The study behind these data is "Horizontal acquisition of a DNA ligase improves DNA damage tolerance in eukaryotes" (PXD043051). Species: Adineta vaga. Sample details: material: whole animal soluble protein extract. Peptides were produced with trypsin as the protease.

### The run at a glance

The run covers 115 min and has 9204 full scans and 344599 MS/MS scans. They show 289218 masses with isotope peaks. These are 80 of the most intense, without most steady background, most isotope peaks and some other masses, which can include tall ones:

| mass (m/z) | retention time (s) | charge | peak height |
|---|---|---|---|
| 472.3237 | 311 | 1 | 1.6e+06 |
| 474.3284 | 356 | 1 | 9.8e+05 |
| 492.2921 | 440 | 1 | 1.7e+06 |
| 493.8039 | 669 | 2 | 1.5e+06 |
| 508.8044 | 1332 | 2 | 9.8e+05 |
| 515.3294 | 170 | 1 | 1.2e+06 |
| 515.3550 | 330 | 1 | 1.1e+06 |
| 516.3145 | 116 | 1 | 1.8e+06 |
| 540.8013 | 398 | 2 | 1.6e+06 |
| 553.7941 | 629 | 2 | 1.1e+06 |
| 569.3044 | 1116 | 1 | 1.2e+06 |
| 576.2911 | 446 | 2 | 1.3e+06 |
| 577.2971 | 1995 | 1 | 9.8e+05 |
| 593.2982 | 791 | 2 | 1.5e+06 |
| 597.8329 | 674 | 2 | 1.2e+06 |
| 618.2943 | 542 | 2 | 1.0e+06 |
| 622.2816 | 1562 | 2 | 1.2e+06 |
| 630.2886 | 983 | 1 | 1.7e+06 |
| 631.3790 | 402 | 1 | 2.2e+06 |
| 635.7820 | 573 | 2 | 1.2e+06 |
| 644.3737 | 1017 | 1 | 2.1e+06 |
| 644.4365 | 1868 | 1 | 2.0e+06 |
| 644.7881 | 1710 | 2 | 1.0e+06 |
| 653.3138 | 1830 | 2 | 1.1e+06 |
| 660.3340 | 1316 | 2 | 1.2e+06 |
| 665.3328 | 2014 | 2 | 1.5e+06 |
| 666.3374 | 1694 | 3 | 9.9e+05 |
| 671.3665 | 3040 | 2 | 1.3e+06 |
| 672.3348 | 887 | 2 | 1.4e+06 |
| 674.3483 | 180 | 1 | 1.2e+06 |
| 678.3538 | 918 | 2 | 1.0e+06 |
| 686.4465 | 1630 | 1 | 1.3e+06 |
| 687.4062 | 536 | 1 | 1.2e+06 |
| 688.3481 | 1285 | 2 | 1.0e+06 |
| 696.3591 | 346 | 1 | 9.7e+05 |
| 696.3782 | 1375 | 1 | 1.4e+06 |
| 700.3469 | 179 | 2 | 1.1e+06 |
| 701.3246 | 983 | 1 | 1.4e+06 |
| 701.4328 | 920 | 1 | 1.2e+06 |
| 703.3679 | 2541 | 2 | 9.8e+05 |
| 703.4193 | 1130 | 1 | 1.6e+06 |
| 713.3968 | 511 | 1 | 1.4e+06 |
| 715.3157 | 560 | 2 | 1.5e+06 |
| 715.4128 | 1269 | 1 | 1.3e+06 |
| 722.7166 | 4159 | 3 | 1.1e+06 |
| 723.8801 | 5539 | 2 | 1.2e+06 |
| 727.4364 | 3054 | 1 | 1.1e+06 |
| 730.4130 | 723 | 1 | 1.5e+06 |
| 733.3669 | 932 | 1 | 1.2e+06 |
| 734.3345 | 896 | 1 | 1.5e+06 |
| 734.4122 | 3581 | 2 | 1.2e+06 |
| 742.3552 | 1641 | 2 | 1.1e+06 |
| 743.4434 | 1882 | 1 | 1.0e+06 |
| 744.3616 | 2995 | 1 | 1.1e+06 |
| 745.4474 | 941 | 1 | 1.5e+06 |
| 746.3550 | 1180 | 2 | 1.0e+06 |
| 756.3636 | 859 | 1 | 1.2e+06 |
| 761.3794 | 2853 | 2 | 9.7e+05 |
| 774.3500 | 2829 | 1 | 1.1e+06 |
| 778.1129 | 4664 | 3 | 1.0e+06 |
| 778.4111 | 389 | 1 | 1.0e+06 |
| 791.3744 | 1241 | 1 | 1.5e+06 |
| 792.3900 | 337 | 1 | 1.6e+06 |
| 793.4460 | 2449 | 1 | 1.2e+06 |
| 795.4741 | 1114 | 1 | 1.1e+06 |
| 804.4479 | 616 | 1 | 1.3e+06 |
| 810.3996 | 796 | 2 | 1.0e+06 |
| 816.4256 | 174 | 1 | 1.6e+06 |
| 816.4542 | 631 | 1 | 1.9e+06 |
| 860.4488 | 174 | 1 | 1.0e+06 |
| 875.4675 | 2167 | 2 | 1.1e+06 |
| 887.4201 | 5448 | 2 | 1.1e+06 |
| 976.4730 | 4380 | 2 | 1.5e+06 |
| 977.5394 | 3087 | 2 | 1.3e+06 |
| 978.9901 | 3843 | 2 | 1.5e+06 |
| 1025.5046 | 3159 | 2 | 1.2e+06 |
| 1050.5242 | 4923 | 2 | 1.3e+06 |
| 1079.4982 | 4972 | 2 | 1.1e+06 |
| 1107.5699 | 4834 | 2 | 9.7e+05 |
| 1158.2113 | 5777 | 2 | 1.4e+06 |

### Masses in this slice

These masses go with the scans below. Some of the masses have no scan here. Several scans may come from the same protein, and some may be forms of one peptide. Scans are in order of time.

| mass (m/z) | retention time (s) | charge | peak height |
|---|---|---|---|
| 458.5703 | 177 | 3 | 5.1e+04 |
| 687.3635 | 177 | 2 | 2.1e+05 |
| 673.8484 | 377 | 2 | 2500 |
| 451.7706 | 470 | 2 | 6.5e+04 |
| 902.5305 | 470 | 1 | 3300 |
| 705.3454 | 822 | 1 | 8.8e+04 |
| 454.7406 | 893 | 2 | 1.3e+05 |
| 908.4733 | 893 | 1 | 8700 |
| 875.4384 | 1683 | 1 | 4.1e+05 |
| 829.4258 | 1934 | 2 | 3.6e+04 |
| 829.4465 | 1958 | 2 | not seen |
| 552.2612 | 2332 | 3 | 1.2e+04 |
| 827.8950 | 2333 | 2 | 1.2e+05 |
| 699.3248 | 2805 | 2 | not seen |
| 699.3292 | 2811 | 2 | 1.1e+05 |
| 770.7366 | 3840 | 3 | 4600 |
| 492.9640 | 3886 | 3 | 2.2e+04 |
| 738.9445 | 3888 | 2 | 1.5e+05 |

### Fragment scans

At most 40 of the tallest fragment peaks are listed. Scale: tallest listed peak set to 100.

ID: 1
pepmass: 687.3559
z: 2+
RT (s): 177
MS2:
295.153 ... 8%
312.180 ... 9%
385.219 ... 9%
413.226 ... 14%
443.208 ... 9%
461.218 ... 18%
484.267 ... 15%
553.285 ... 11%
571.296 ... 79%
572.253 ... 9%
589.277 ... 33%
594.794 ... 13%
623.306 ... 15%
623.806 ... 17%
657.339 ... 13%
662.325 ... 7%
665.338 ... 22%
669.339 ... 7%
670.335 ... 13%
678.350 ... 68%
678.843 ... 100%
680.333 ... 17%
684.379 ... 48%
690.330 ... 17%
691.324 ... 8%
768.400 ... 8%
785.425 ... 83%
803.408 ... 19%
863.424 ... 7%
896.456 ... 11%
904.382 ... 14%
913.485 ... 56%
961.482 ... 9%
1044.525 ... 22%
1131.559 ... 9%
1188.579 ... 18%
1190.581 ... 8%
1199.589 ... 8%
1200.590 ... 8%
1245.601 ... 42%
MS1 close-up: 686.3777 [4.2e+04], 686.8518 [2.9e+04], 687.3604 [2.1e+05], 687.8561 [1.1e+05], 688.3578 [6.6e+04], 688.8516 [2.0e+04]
Fragment assignments:
- 295.153: y2-17
- 312.180: y2
- 413.226: y3
- 443.208: b5-18
- 461.218: b5
- 484.267: y4
- 553.285: y5-18
- 571.296: y5
- 572.253: b6-17
- 589.277: b6
- 594.794: y11^2
- 623.306: y12^2
- 623.806: y12^2 13C
- 662.325: a7
- 678.350: precursor-18^2
- 678.843: precursor-17^2
- 684.379: y6
- 690.330: b7
- 768.400: y7-17
- 785.425: y7
- 803.408: b8
- 896.456: y8-17
- 913.485: y8
- 961.482: b10
- 1044.525: y9
- 1131.559: y10
- 1188.579: y11
- 1199.589: b12
- 1200.590: b12 13C
- 1245.601: y12
Best hit: KGGSMQTISATHR, confident, 99%
Source protein: Myosin heavy chain (EDS130_LOCUS11407, A0A814BX04, Adineta ricciae)

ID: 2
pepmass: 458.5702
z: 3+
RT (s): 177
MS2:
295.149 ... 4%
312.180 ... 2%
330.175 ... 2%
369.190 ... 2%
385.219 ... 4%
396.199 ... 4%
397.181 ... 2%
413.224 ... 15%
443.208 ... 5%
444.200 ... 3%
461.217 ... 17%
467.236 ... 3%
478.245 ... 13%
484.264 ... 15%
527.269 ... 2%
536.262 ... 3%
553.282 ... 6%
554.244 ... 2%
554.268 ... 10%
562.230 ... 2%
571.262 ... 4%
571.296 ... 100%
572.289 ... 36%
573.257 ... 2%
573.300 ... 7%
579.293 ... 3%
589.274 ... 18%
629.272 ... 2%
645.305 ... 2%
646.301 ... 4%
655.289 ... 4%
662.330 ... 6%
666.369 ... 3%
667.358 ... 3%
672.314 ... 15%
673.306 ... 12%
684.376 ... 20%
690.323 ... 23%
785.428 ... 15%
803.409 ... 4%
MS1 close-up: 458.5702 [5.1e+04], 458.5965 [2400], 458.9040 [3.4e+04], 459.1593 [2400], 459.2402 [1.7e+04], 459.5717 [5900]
The same neutral mass as scan 1, at another charge and at about the same time. Shared peaks include that scan's b7, b8, y2, y3, y4, y5, y6 and y7.
Fragment assignments:
- 295.149: y2-17
- 312.180: y2
- 330.175: b4
- 396.199: y3-17
- 397.181: SATH internal
- 413.224: y3
- 443.208: b5-18
- 461.217: b5
- 467.236: y4-17
- 484.264: y4
- 553.282: y5-18
- 554.268: y5-17
- 571.262: b6-18
- 571.296: y5
- 589.274: b6
- 662.330: a7
- 666.369: y6-18
- 667.358: y6-17
- 672.314: b7-18
- 673.306: b7-17
- 684.376: y6
- 690.323: b7
- 785.428: y7
- 803.409: b8
Best hit: KGGSMQTISATHR, confident, 99%
Source protein: Myosin heavy chain (EDS130_LOCUS11407, A0A814BX04, Adineta ricciae)

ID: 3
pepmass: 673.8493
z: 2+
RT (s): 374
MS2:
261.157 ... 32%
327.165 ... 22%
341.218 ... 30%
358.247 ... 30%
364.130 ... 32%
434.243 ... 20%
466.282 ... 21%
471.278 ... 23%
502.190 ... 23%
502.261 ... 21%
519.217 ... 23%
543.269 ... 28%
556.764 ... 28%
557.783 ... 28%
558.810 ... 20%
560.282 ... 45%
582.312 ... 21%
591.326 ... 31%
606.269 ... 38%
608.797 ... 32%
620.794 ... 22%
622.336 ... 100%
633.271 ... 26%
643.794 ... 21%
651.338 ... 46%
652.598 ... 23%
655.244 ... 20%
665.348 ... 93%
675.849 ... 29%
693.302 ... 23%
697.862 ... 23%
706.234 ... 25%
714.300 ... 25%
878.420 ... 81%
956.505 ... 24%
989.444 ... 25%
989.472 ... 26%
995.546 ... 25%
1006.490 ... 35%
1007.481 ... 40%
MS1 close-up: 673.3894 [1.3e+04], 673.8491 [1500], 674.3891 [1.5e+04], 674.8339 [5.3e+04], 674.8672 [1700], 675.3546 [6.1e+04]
Fragment assignments:
- 341.218: b3
- 560.282: y9^2
- 606.269: y5
- 608.797: y10-17^2
- 693.302: y6
- 878.420: y7
- 989.444: y8-17
- 1006.490: y8
Best hit: LNLQK(cam)SENESK, probable, 90%
Source protein: Myosin heavy chain (EDS130_LOCUS11407, A0A814BX04, Adineta ricciae)

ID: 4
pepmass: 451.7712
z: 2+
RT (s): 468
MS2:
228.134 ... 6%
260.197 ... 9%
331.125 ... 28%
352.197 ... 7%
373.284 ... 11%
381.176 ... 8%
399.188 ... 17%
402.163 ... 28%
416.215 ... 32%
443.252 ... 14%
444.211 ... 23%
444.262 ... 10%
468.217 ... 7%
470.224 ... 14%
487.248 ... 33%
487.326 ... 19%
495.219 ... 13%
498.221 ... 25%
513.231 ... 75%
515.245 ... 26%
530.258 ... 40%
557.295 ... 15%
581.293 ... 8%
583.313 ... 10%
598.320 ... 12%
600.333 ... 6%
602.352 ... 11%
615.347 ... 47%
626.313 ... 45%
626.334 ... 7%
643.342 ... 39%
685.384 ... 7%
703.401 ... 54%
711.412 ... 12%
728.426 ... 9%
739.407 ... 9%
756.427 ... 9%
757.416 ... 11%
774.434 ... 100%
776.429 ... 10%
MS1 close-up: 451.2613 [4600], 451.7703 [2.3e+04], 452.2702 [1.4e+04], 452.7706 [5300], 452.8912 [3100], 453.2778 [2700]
Fragment assignments:
- 228.134: NI internal
- 260.197: y2
- 331.125: TDN internal
- 373.284: y3
- 399.188: b4-17
- 402.163: ATDN internal
- 416.215: b4
- 444.211: TDNI internal
- 487.326: y4
- 513.231: b5-17
- 530.258: b5
- 602.352: y5
- 615.347: a6
- 626.313: b6-17
- 643.342: b6
- 685.384: y6-18
- 703.401: y6
- 739.407: b7-17
- 756.427: b7
- 757.416: y7-17
- 774.434: y7
Best hit: KATDNILK, confident, 99%
Source protein: Myosin heavy chain (EDS130_LOCUS11407, A0A814BX04, Adineta ricciae)

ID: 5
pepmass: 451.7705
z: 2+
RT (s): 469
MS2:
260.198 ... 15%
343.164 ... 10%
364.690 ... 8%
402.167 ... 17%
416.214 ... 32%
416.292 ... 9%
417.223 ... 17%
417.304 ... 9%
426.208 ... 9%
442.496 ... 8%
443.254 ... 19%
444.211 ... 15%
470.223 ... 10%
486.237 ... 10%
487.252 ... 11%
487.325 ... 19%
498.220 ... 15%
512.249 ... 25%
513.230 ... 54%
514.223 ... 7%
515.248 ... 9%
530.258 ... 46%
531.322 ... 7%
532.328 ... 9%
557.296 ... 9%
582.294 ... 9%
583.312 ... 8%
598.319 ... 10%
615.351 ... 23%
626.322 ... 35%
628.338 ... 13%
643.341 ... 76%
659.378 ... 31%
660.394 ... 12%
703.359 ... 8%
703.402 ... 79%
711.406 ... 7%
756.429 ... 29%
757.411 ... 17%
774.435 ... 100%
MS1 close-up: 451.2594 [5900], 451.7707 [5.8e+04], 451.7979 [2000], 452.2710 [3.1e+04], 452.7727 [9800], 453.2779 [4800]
The same precursor as scan 4 and at about the same time. Recurring here: that scan's b4, b5, b6, b7, y2, y4, y6 and y7.
Fragment assignments:
- 260.198: y2
- 343.164: DNI internal
- 416.214: b4
- 443.254: precursor-17^2
- 444.211: TDNI internal
- 487.325: y4
- 512.249: b5-18
- 513.230: b5-17
- 530.258: b5
- 615.351: a6
- 626.322: b6-17
- 643.341: b6
- 703.402: y6
- 756.429: b7
- 757.411: y7-17
- 774.435: y7
Best hit: KATDNILK, confident, 99%
Source protein: Myosin heavy chain (EDS130_LOCUS11407, A0A814BX04, Adineta ricciae)

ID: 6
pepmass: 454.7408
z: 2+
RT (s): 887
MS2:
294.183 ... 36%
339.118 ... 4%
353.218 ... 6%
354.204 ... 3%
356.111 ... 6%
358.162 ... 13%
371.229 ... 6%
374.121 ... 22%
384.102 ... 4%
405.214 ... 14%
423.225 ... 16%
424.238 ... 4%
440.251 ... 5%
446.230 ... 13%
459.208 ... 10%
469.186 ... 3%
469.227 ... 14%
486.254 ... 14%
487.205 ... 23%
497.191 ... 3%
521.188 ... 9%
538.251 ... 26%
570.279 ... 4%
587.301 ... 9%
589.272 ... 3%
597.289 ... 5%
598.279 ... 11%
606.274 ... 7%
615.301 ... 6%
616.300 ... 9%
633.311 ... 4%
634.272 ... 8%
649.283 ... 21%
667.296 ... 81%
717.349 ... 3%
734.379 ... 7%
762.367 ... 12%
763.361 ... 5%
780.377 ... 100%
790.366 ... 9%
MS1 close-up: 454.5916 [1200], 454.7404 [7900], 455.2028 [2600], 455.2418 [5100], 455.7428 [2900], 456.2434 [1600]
Fragment assignments:
- 294.183: y2
- 353.218: b3-18
- 354.204: b3-17
- 356.111: EDE-18 internal
- 358.162: LED internal
- 371.229: b3
- 374.121: EDE internal
- 405.214: y3-18
- 423.225: y3
- 446.230: precursor-17^2
- 469.227: b4-17
- 486.254: b4
- 487.205: LEDE internal
- 521.188: EDEF internal
- 538.251: y4
- 587.301: a5
- 597.289: b5-18
- 598.279: b5-17
- 615.301: b5
- 649.283: y5-18
- 667.296: y5
- 762.367: b6
- 780.377: y6
Best hit: KLEDEFK, probable, 85%; alternatively KIEDEFK, unlikely, 10%
Mass alone cannot separate the I and L versions.
Source protein: Myosin heavy chain (EDS130_LOCUS11407, A0A814BX04, Adineta ricciae)

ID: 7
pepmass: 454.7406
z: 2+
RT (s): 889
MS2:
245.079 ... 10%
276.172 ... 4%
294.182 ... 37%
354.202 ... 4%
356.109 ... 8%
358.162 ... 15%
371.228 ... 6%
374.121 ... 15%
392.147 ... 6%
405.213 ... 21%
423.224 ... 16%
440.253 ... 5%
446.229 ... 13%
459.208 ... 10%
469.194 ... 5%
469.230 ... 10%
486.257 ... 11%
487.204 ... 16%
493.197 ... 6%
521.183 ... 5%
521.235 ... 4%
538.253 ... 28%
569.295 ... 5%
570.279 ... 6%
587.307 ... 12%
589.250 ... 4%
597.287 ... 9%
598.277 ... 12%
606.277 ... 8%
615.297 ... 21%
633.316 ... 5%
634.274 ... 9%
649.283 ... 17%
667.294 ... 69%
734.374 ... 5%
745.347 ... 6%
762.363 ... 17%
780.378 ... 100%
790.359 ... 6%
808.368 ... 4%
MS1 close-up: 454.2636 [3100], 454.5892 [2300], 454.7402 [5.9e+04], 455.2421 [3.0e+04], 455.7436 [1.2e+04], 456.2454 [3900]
Same precursor as scan 6 and at about the same time. Shared peaks include scan 6's b4, b5, b6, y2, y3, y4, y5 and y6.
Fragment assignments:
- 245.079: ED internal
- 276.172: y2-18
- 294.182: y2
- 354.202: b3-17
- 356.109: EDE-18 internal
- 358.162: LED internal
- 371.228: b3
- 374.121: EDE internal
- 392.147: DEF internal
- 405.213: y3-18
- 423.224: y3
- 446.229: precursor-17^2
- 469.230: b4-17
- 486.257: b4
- 487.204: LEDE internal
- 538.253: y4
- 587.307: a5
- 597.287: b5-18
- 598.277: b5-17
- 615.297: b5
- 649.283: y5-18
- 667.294: y5
- 734.374: a6
- 745.347: b6-17
- 762.363: b6
- 780.378: y6
Best hit: KLEDEFK, probable, 90%; alternatively KIEDEFK, unlikely, 10%
Mass alone cannot separate the I and L versions.
Source protein: Myosin heavy chain (EDS130_LOCUS11407, A0A814BX04, Adineta ricciae)

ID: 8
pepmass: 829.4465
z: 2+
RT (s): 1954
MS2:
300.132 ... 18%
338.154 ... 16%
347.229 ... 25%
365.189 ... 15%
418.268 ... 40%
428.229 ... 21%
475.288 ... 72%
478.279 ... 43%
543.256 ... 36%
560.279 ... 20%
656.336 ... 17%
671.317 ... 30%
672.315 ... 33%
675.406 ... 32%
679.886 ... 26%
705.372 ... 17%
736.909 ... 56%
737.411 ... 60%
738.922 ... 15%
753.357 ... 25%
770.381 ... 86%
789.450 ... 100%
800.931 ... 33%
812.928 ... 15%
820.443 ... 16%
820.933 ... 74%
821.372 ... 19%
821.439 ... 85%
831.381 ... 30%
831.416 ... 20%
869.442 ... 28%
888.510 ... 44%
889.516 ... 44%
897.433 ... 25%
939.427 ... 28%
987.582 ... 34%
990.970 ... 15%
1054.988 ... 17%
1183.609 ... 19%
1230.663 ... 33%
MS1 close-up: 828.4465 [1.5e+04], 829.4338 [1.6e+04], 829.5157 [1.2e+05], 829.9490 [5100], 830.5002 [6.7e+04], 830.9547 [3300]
Fragment assignments:
- 300.132: b3
- 347.229: y3
- 418.268: y4
- 428.229: b4
- 475.288: y5
- 543.256: b5
- 656.336: b13^2
- 671.317: b6
- 675.406: y7
- 679.886: y13^2
- 736.909: y14^2
- 737.411: y14^2 13C
- 753.357: b7-17
- 770.381: b7
- 789.450: y8
- 800.931: y15^2
- 820.443: precursor-18^2
- 820.933: precursor-17^2
- 821.439: precursor-17^2 13C
- 869.442: b8
- 888.510: y9
- 889.516: y9 13C
- 987.582: y10
- 1183.609: b11
- 1230.663: y12
Best hit: GQNKDQVVNSIGALSK, confident, 99%
Source protein: Myosin heavy chain (EDS130_LOCUS11407, A0A814BX04, Adineta ricciae)

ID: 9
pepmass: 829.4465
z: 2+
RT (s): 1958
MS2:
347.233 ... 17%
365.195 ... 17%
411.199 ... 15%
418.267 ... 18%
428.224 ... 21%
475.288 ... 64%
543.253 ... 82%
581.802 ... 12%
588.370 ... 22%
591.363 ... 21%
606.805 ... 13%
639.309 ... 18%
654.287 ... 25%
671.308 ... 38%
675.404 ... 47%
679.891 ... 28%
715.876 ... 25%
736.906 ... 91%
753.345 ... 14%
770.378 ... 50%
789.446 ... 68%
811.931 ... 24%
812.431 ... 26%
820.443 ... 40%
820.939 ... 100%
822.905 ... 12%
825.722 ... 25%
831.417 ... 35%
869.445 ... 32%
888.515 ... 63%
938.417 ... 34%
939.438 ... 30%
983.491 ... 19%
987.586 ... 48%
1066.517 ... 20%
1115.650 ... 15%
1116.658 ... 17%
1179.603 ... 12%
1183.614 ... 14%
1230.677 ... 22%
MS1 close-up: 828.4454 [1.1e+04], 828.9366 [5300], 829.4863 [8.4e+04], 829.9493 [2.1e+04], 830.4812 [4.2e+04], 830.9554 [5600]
The same precursor as scan 8 and at about the same time. Recurring here: that scan's y5, y7, y8, y9, y10, y12, y13^2 and y14^2.
Fragment assignments:
- 347.233: y3
- 411.199: b4-17
- 418.267: y4
- 428.224: b4
- 475.288: y5
- 543.253: b5
- 588.370: y6
- 654.287: b6-17
- 671.308: b6
- 675.404: y7
- 679.891: y13^2
- 736.906: y14^2
- 753.345: b7-17
- 770.378: b7
- 789.446: y8
- 820.443: precursor-18^2
- 820.939: precursor-17^2
- 869.445: b8
- 888.515: y9
- 983.491: b9
- 987.586: y10
- 1115.650: y11
- 1116.658: y11 13C
- 1183.614: b11
- 1230.677: y12
Best hit: GQNKDQVVNSIGALSK, confident, 99%
Source protein: Myosin heavy chain (EDS130_LOCUS11407, A0A814BX04, Adineta ricciae)
Looks chimeric with: NLHIIKPSDSDYVR/2 at m/z 828.94, with b3 365.195, b5 591.363, y5 639.309, y8 938.417, y9 1066.517, y10 1179.603

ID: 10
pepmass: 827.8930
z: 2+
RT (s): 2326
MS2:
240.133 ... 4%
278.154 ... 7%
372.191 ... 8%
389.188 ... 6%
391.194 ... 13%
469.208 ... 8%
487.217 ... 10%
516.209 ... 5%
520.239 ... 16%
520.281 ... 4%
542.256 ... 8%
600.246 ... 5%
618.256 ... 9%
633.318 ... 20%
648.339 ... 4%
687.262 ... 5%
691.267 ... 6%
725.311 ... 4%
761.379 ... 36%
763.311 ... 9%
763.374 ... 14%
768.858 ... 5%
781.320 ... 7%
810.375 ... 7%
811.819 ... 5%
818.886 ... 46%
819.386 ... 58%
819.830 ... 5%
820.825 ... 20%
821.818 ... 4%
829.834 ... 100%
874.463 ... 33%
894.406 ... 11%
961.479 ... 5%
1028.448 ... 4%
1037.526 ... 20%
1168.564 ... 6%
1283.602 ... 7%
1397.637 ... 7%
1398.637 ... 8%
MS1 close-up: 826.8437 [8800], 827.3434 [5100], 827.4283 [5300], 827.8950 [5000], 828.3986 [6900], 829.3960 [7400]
Fragment assignments:
- 240.133: b2-18
- 372.191: b3
- 391.194: y3
- 469.208: b4-18
- 487.217: b4
- 520.239: y4
- 600.246: b5-18
- 618.256: b5
- 633.318: y5
- 761.379: y6
- 763.311: b6-18
- 763.374: y12^2
- 781.320: b6
- 818.886: precursor-18^2
- 819.386: precursor-17^2
- 874.463: y7
- 894.406: b7
- 1037.526: y8
- 1168.564: y9
- 1283.602: y10
- 1397.637: y11
- 1398.637: y11 13C
Best hit: EKNDMYLQLESER, confident, 99%
Source protein: Myosin heavy chain (EDS130_LOCUS11407, A0A814BX04, Adineta ricciae)

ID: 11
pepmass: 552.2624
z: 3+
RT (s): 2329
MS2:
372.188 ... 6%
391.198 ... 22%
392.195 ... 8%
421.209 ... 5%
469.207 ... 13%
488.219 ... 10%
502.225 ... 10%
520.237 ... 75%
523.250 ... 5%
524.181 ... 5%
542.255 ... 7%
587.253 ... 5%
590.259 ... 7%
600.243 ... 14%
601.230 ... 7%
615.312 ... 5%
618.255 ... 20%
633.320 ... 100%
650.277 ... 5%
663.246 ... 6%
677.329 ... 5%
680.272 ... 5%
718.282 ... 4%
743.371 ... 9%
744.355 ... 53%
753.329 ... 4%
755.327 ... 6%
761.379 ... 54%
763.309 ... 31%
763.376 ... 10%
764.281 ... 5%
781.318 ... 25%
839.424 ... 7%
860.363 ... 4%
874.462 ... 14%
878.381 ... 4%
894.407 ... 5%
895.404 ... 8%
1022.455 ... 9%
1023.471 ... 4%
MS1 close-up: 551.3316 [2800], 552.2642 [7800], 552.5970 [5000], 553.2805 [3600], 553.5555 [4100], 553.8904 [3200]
Same neutral mass as scan 10, at another charge and at about the same time. The peaks in common include that scan's b6, b7, y3, y4, y5, y6, y7 and y12^2.
Fragment assignments:
- 372.188: b3
- 391.198: y3
- 469.207: b4-18
- 502.225: y4-18
- 520.237: y4
- 524.181: NDMY internal
- 590.259: a5
- 600.243: b5-18
- 601.230: b5-17
- 615.312: y5-18
- 618.255: b5
- 633.320: y5
- 743.371: y6-18
- 744.355: y6-17
- 753.329: a6
- 761.379: y6
- 763.309: b6-18
- 763.376: y12^2
- 781.318: b6
- 874.462: y7
- 894.407: b7
- 1022.455: b8
Best hit: EKNDMYLQLESER, confident, 99%
Source protein: Myosin heavy chain (EDS130_LOCUS11407, A0A814BX04, Adineta ricciae)

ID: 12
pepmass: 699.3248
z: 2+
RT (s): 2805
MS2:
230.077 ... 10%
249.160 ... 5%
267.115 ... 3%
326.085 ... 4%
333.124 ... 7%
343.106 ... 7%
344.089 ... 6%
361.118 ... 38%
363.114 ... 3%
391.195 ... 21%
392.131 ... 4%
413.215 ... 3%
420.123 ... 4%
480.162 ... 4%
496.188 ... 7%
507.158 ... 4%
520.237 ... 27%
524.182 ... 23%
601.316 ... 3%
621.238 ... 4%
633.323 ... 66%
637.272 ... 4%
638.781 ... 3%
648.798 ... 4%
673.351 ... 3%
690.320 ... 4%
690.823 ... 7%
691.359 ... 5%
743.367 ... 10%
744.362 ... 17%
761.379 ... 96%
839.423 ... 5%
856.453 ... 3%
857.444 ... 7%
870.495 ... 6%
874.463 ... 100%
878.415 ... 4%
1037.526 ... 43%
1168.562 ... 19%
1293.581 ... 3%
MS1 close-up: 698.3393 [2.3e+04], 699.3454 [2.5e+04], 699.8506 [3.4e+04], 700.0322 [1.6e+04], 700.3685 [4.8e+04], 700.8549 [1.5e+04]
Compared with scan 11, this peptide measures about 257.13 Da lighter. Recurring here: that scan's y3, y4, y5, y6 and y7. Moved by the same mass: that scan's b5 to 361.118 (b3 here), b6 to 524.182 (b4 here), b7 to 637.272 (b5 here).
Fragment assignments:
- 230.077: b2
- 333.124: a3
- 343.106: b3-18
- 344.089: b3-17
- 361.118: b3
- 391.195: y3
- 496.188: a4
- 507.158: b4-17
- 520.237: y4
- 524.182: b4
- 633.323: y5
- 637.272: b5
- 690.320: precursor-18^2
- 690.823: precursor-18^2 13C
- 743.367: y6-18
- 761.379: y6
- 856.453: y7-18
- 857.444: y7-17
- 874.463: y7
- 878.415: b7
- 1037.526: y8
- 1168.562: y9
Best hit: NDMYLQLESER, confident, 99%
Source protein: Myosin heavy chain (EDS130_LOCUS11407, A0A814BX04, Adineta ricciae)

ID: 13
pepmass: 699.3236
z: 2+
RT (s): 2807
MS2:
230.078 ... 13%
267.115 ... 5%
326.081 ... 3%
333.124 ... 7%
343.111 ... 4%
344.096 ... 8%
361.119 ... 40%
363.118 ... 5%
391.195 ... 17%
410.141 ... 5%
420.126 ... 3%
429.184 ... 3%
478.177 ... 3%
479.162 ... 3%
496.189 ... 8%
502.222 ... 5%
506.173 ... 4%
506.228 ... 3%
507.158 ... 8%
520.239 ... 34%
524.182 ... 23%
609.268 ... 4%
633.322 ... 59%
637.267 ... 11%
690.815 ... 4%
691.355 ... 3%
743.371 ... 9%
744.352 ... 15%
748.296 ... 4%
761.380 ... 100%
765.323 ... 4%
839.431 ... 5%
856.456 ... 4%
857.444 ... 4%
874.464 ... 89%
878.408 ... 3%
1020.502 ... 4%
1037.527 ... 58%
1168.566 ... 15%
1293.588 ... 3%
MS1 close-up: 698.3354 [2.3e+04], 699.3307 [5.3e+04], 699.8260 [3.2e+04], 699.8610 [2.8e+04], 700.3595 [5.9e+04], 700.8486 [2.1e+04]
Same precursor as scan 12 and at about the same time. Shared peaks include that scan's b7, y3, y4, y5, y6, y7, y8 and y9.
Fragment assignments:
- 230.078: b2
- 333.124: a3
- 343.111: b3-18
- 344.096: b3-17
- 361.119: b3
- 391.195: y3
- 410.141: DMY internal
- 496.189: a4
- 502.222: y4-18
- 506.173: b4-18
- 507.158: b4-17
- 520.239: y4
- 524.182: b4
- 609.268: a5
- 633.322: y5
- 637.267: b5
- 690.815: precursor-17^2
- 743.371: y6-18
- 744.352: y6-17
- 748.296: b6-17
- 761.380: y6
- 765.323: b6
- 856.456: y7-18
- 857.444: y7-17
- 874.464: y7
- 878.408: b7
- 1020.502: y8-17
- 1037.527: y8
- 1168.566: y9
Best hit: NDMYLQLESER, confident, 99%
Source protein: Myosin heavy chain (EDS130_LOCUS11407, A0A814BX04, Adineta ricciae)

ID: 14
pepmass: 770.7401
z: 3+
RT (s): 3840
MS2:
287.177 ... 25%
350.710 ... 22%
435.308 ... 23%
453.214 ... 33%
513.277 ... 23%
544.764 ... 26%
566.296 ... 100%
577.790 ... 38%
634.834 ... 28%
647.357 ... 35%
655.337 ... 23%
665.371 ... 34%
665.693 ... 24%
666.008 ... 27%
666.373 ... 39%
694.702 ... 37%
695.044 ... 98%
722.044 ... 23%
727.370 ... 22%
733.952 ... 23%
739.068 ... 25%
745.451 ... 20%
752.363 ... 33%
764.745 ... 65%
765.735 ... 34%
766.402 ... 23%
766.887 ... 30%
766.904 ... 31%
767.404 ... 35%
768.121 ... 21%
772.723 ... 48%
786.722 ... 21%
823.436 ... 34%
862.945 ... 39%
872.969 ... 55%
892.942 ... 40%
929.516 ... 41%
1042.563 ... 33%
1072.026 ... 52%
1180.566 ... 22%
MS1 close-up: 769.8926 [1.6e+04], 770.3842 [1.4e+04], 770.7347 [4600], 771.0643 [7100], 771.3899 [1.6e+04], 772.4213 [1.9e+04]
Fragment assignments:
- 453.214: b4
- 513.277: b9-18^2
- 566.296: b5
- 577.790: y10^2
- 647.357: b11^2
- 665.371: b6
- 665.693: y17^3
- 727.370: b12^2
- 764.745: precursor-18^3
- 766.887: y13^2
- 823.436: y14^2
- 872.969: y15^2
- 929.516: y16^2
Best hit: LDSHLVLHQLHC(cam)NGVLEGIR, probable, 90%
Source protein: Myosin heavy chain (EDS130_LOCUS11407, A0A814BX04, Adineta ricciae)

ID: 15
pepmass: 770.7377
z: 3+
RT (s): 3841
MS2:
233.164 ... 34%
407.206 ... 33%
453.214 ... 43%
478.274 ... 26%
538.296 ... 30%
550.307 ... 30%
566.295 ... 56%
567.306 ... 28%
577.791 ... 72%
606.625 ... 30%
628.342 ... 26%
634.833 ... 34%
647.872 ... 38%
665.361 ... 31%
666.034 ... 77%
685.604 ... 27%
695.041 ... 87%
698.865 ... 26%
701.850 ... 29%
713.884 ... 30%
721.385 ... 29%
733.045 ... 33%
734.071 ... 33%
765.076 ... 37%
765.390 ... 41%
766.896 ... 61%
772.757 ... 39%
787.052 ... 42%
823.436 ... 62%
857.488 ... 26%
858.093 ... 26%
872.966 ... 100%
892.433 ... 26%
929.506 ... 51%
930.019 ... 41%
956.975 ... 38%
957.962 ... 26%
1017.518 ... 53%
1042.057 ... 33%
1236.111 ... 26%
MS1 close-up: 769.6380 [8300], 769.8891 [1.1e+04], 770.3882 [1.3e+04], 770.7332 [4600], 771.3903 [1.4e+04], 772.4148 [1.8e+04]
Same precursor as scan 14 and at about the same time. Shared peaks include scan 14's b4, b5, b6, y10^2, y13^2, y14^2, y15^2 and y16^2.
Fragment assignments:
- 453.214: b4
- 538.296: a5
- 566.295: b5
- 577.791: y10^2
- 665.361: b6
- 733.045: y19^3
- 765.076: precursor-17^3
- 766.896: y13^2
- 823.436: y14^2
- 857.488: y8
- 872.966: y15^2
- 929.506: y16^2
- 1017.518: y9
Best hit: LDSHLVLHQLHC(cam)NGVLEGIR, probable, 90%
Source protein: Myosin heavy chain (EDS130_LOCUS11407, A0A814BX04, Adineta ricciae)

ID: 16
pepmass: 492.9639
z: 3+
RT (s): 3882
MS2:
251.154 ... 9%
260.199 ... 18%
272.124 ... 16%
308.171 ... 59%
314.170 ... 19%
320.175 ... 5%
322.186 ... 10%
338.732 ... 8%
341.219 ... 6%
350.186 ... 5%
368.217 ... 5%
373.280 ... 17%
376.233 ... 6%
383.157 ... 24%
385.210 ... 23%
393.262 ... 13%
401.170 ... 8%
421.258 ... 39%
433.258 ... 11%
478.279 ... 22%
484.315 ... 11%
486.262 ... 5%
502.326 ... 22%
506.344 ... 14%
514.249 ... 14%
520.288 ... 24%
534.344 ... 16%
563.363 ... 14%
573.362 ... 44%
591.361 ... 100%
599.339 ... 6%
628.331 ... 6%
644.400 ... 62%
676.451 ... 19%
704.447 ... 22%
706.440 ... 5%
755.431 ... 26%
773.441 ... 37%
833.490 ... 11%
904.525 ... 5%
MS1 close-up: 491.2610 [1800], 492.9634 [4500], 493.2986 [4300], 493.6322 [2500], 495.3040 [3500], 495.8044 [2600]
Fragment assignments:
- 260.199: y2
- 272.124: EAA internal
- 308.171: b3
- 314.170: IEA internal
- 322.186: AHL internal
- 373.280: y3
- 385.210: IEAA internal
- 393.262: a4
- 401.170: EAAE internal
- 421.258: b4
- 484.315: y4-18
- 502.326: y4
- 506.344: a5
- 534.344: b5
- 573.362: y5
- 591.361: b6
- 644.400: y6
- 676.451: a7
- 704.447: b7
- 755.431: y7-18
- 773.441: y7
- 833.490: b8
- 904.525: b9
Best hit: VAHLLGIEAAELIK, confident, 99%
Source protein: Myosin heavy chain (EDS130_LOCUS11407, A0A814BX04, Adineta ricciae)

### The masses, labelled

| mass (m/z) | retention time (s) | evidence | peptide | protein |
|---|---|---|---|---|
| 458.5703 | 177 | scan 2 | KGGSMQTISATHR | Myosin heavy chain (A0A814BX04) |
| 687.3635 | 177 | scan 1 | KGGSMQTISATHR | Myosin heavy chain (A0A814BX04) |
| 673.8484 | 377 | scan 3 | LNLQK(cam)SENESK | Myosin heavy chain (A0A814BX04) |
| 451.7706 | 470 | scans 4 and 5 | KATDNILK | Myosin heavy chain (A0A814BX04) |
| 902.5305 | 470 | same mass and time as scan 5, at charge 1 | KATDNILK | Myosin heavy chain (A0A814BX04) |
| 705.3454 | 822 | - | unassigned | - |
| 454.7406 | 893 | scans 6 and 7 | KLEDEFK | Myosin heavy chain (A0A814BX04) |
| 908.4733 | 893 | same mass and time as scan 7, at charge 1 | KLEDEFK | Myosin heavy chain (A0A814BX04) |
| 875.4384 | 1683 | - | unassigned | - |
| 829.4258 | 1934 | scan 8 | GQNKDQVVNSIGALSK | Myosin heavy chain (A0A814BX04) |
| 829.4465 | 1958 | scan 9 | GQNKDQVVNSIGALSK | Myosin heavy chain (A0A814BX04) |
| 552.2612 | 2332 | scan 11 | EKNDMYLQLESER | Myosin heavy chain (A0A814BX04) |
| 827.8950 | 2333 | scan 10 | EKNDMYLQLESER | Myosin heavy chain (A0A814BX04) |
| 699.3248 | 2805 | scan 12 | NDMYLQLESER | Myosin heavy chain (A0A814BX04) |
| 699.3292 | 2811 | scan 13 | NDMYLQLESER | Myosin heavy chain (A0A814BX04) |
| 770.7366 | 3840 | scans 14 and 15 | LDSHLVLHQLHC(cam)NGVLEGIR | Myosin heavy chain (A0A814BX04) |
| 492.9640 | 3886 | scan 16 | VAHLLGIEAAELIK | Myosin heavy chain (A0A814BX04) |
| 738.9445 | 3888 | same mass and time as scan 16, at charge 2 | VAHLLGIEAAELIK | Myosin heavy chain (A0A814BX04) |

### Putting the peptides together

- Scans 1, 2, 3, 4, 5, 6, 7, 8, 9, 10, 11, 12, 13, 14, 15 and 16: 9 peptides of Myosin heavy chain (EDS130_LOCUS11407, A0A814BX04, Adineta ricciae). These scans cover residues 388-401, 418-433, 642-654, 686-705, 741-748, 852-858, 884-896 and 960-970 of its 1960 residues.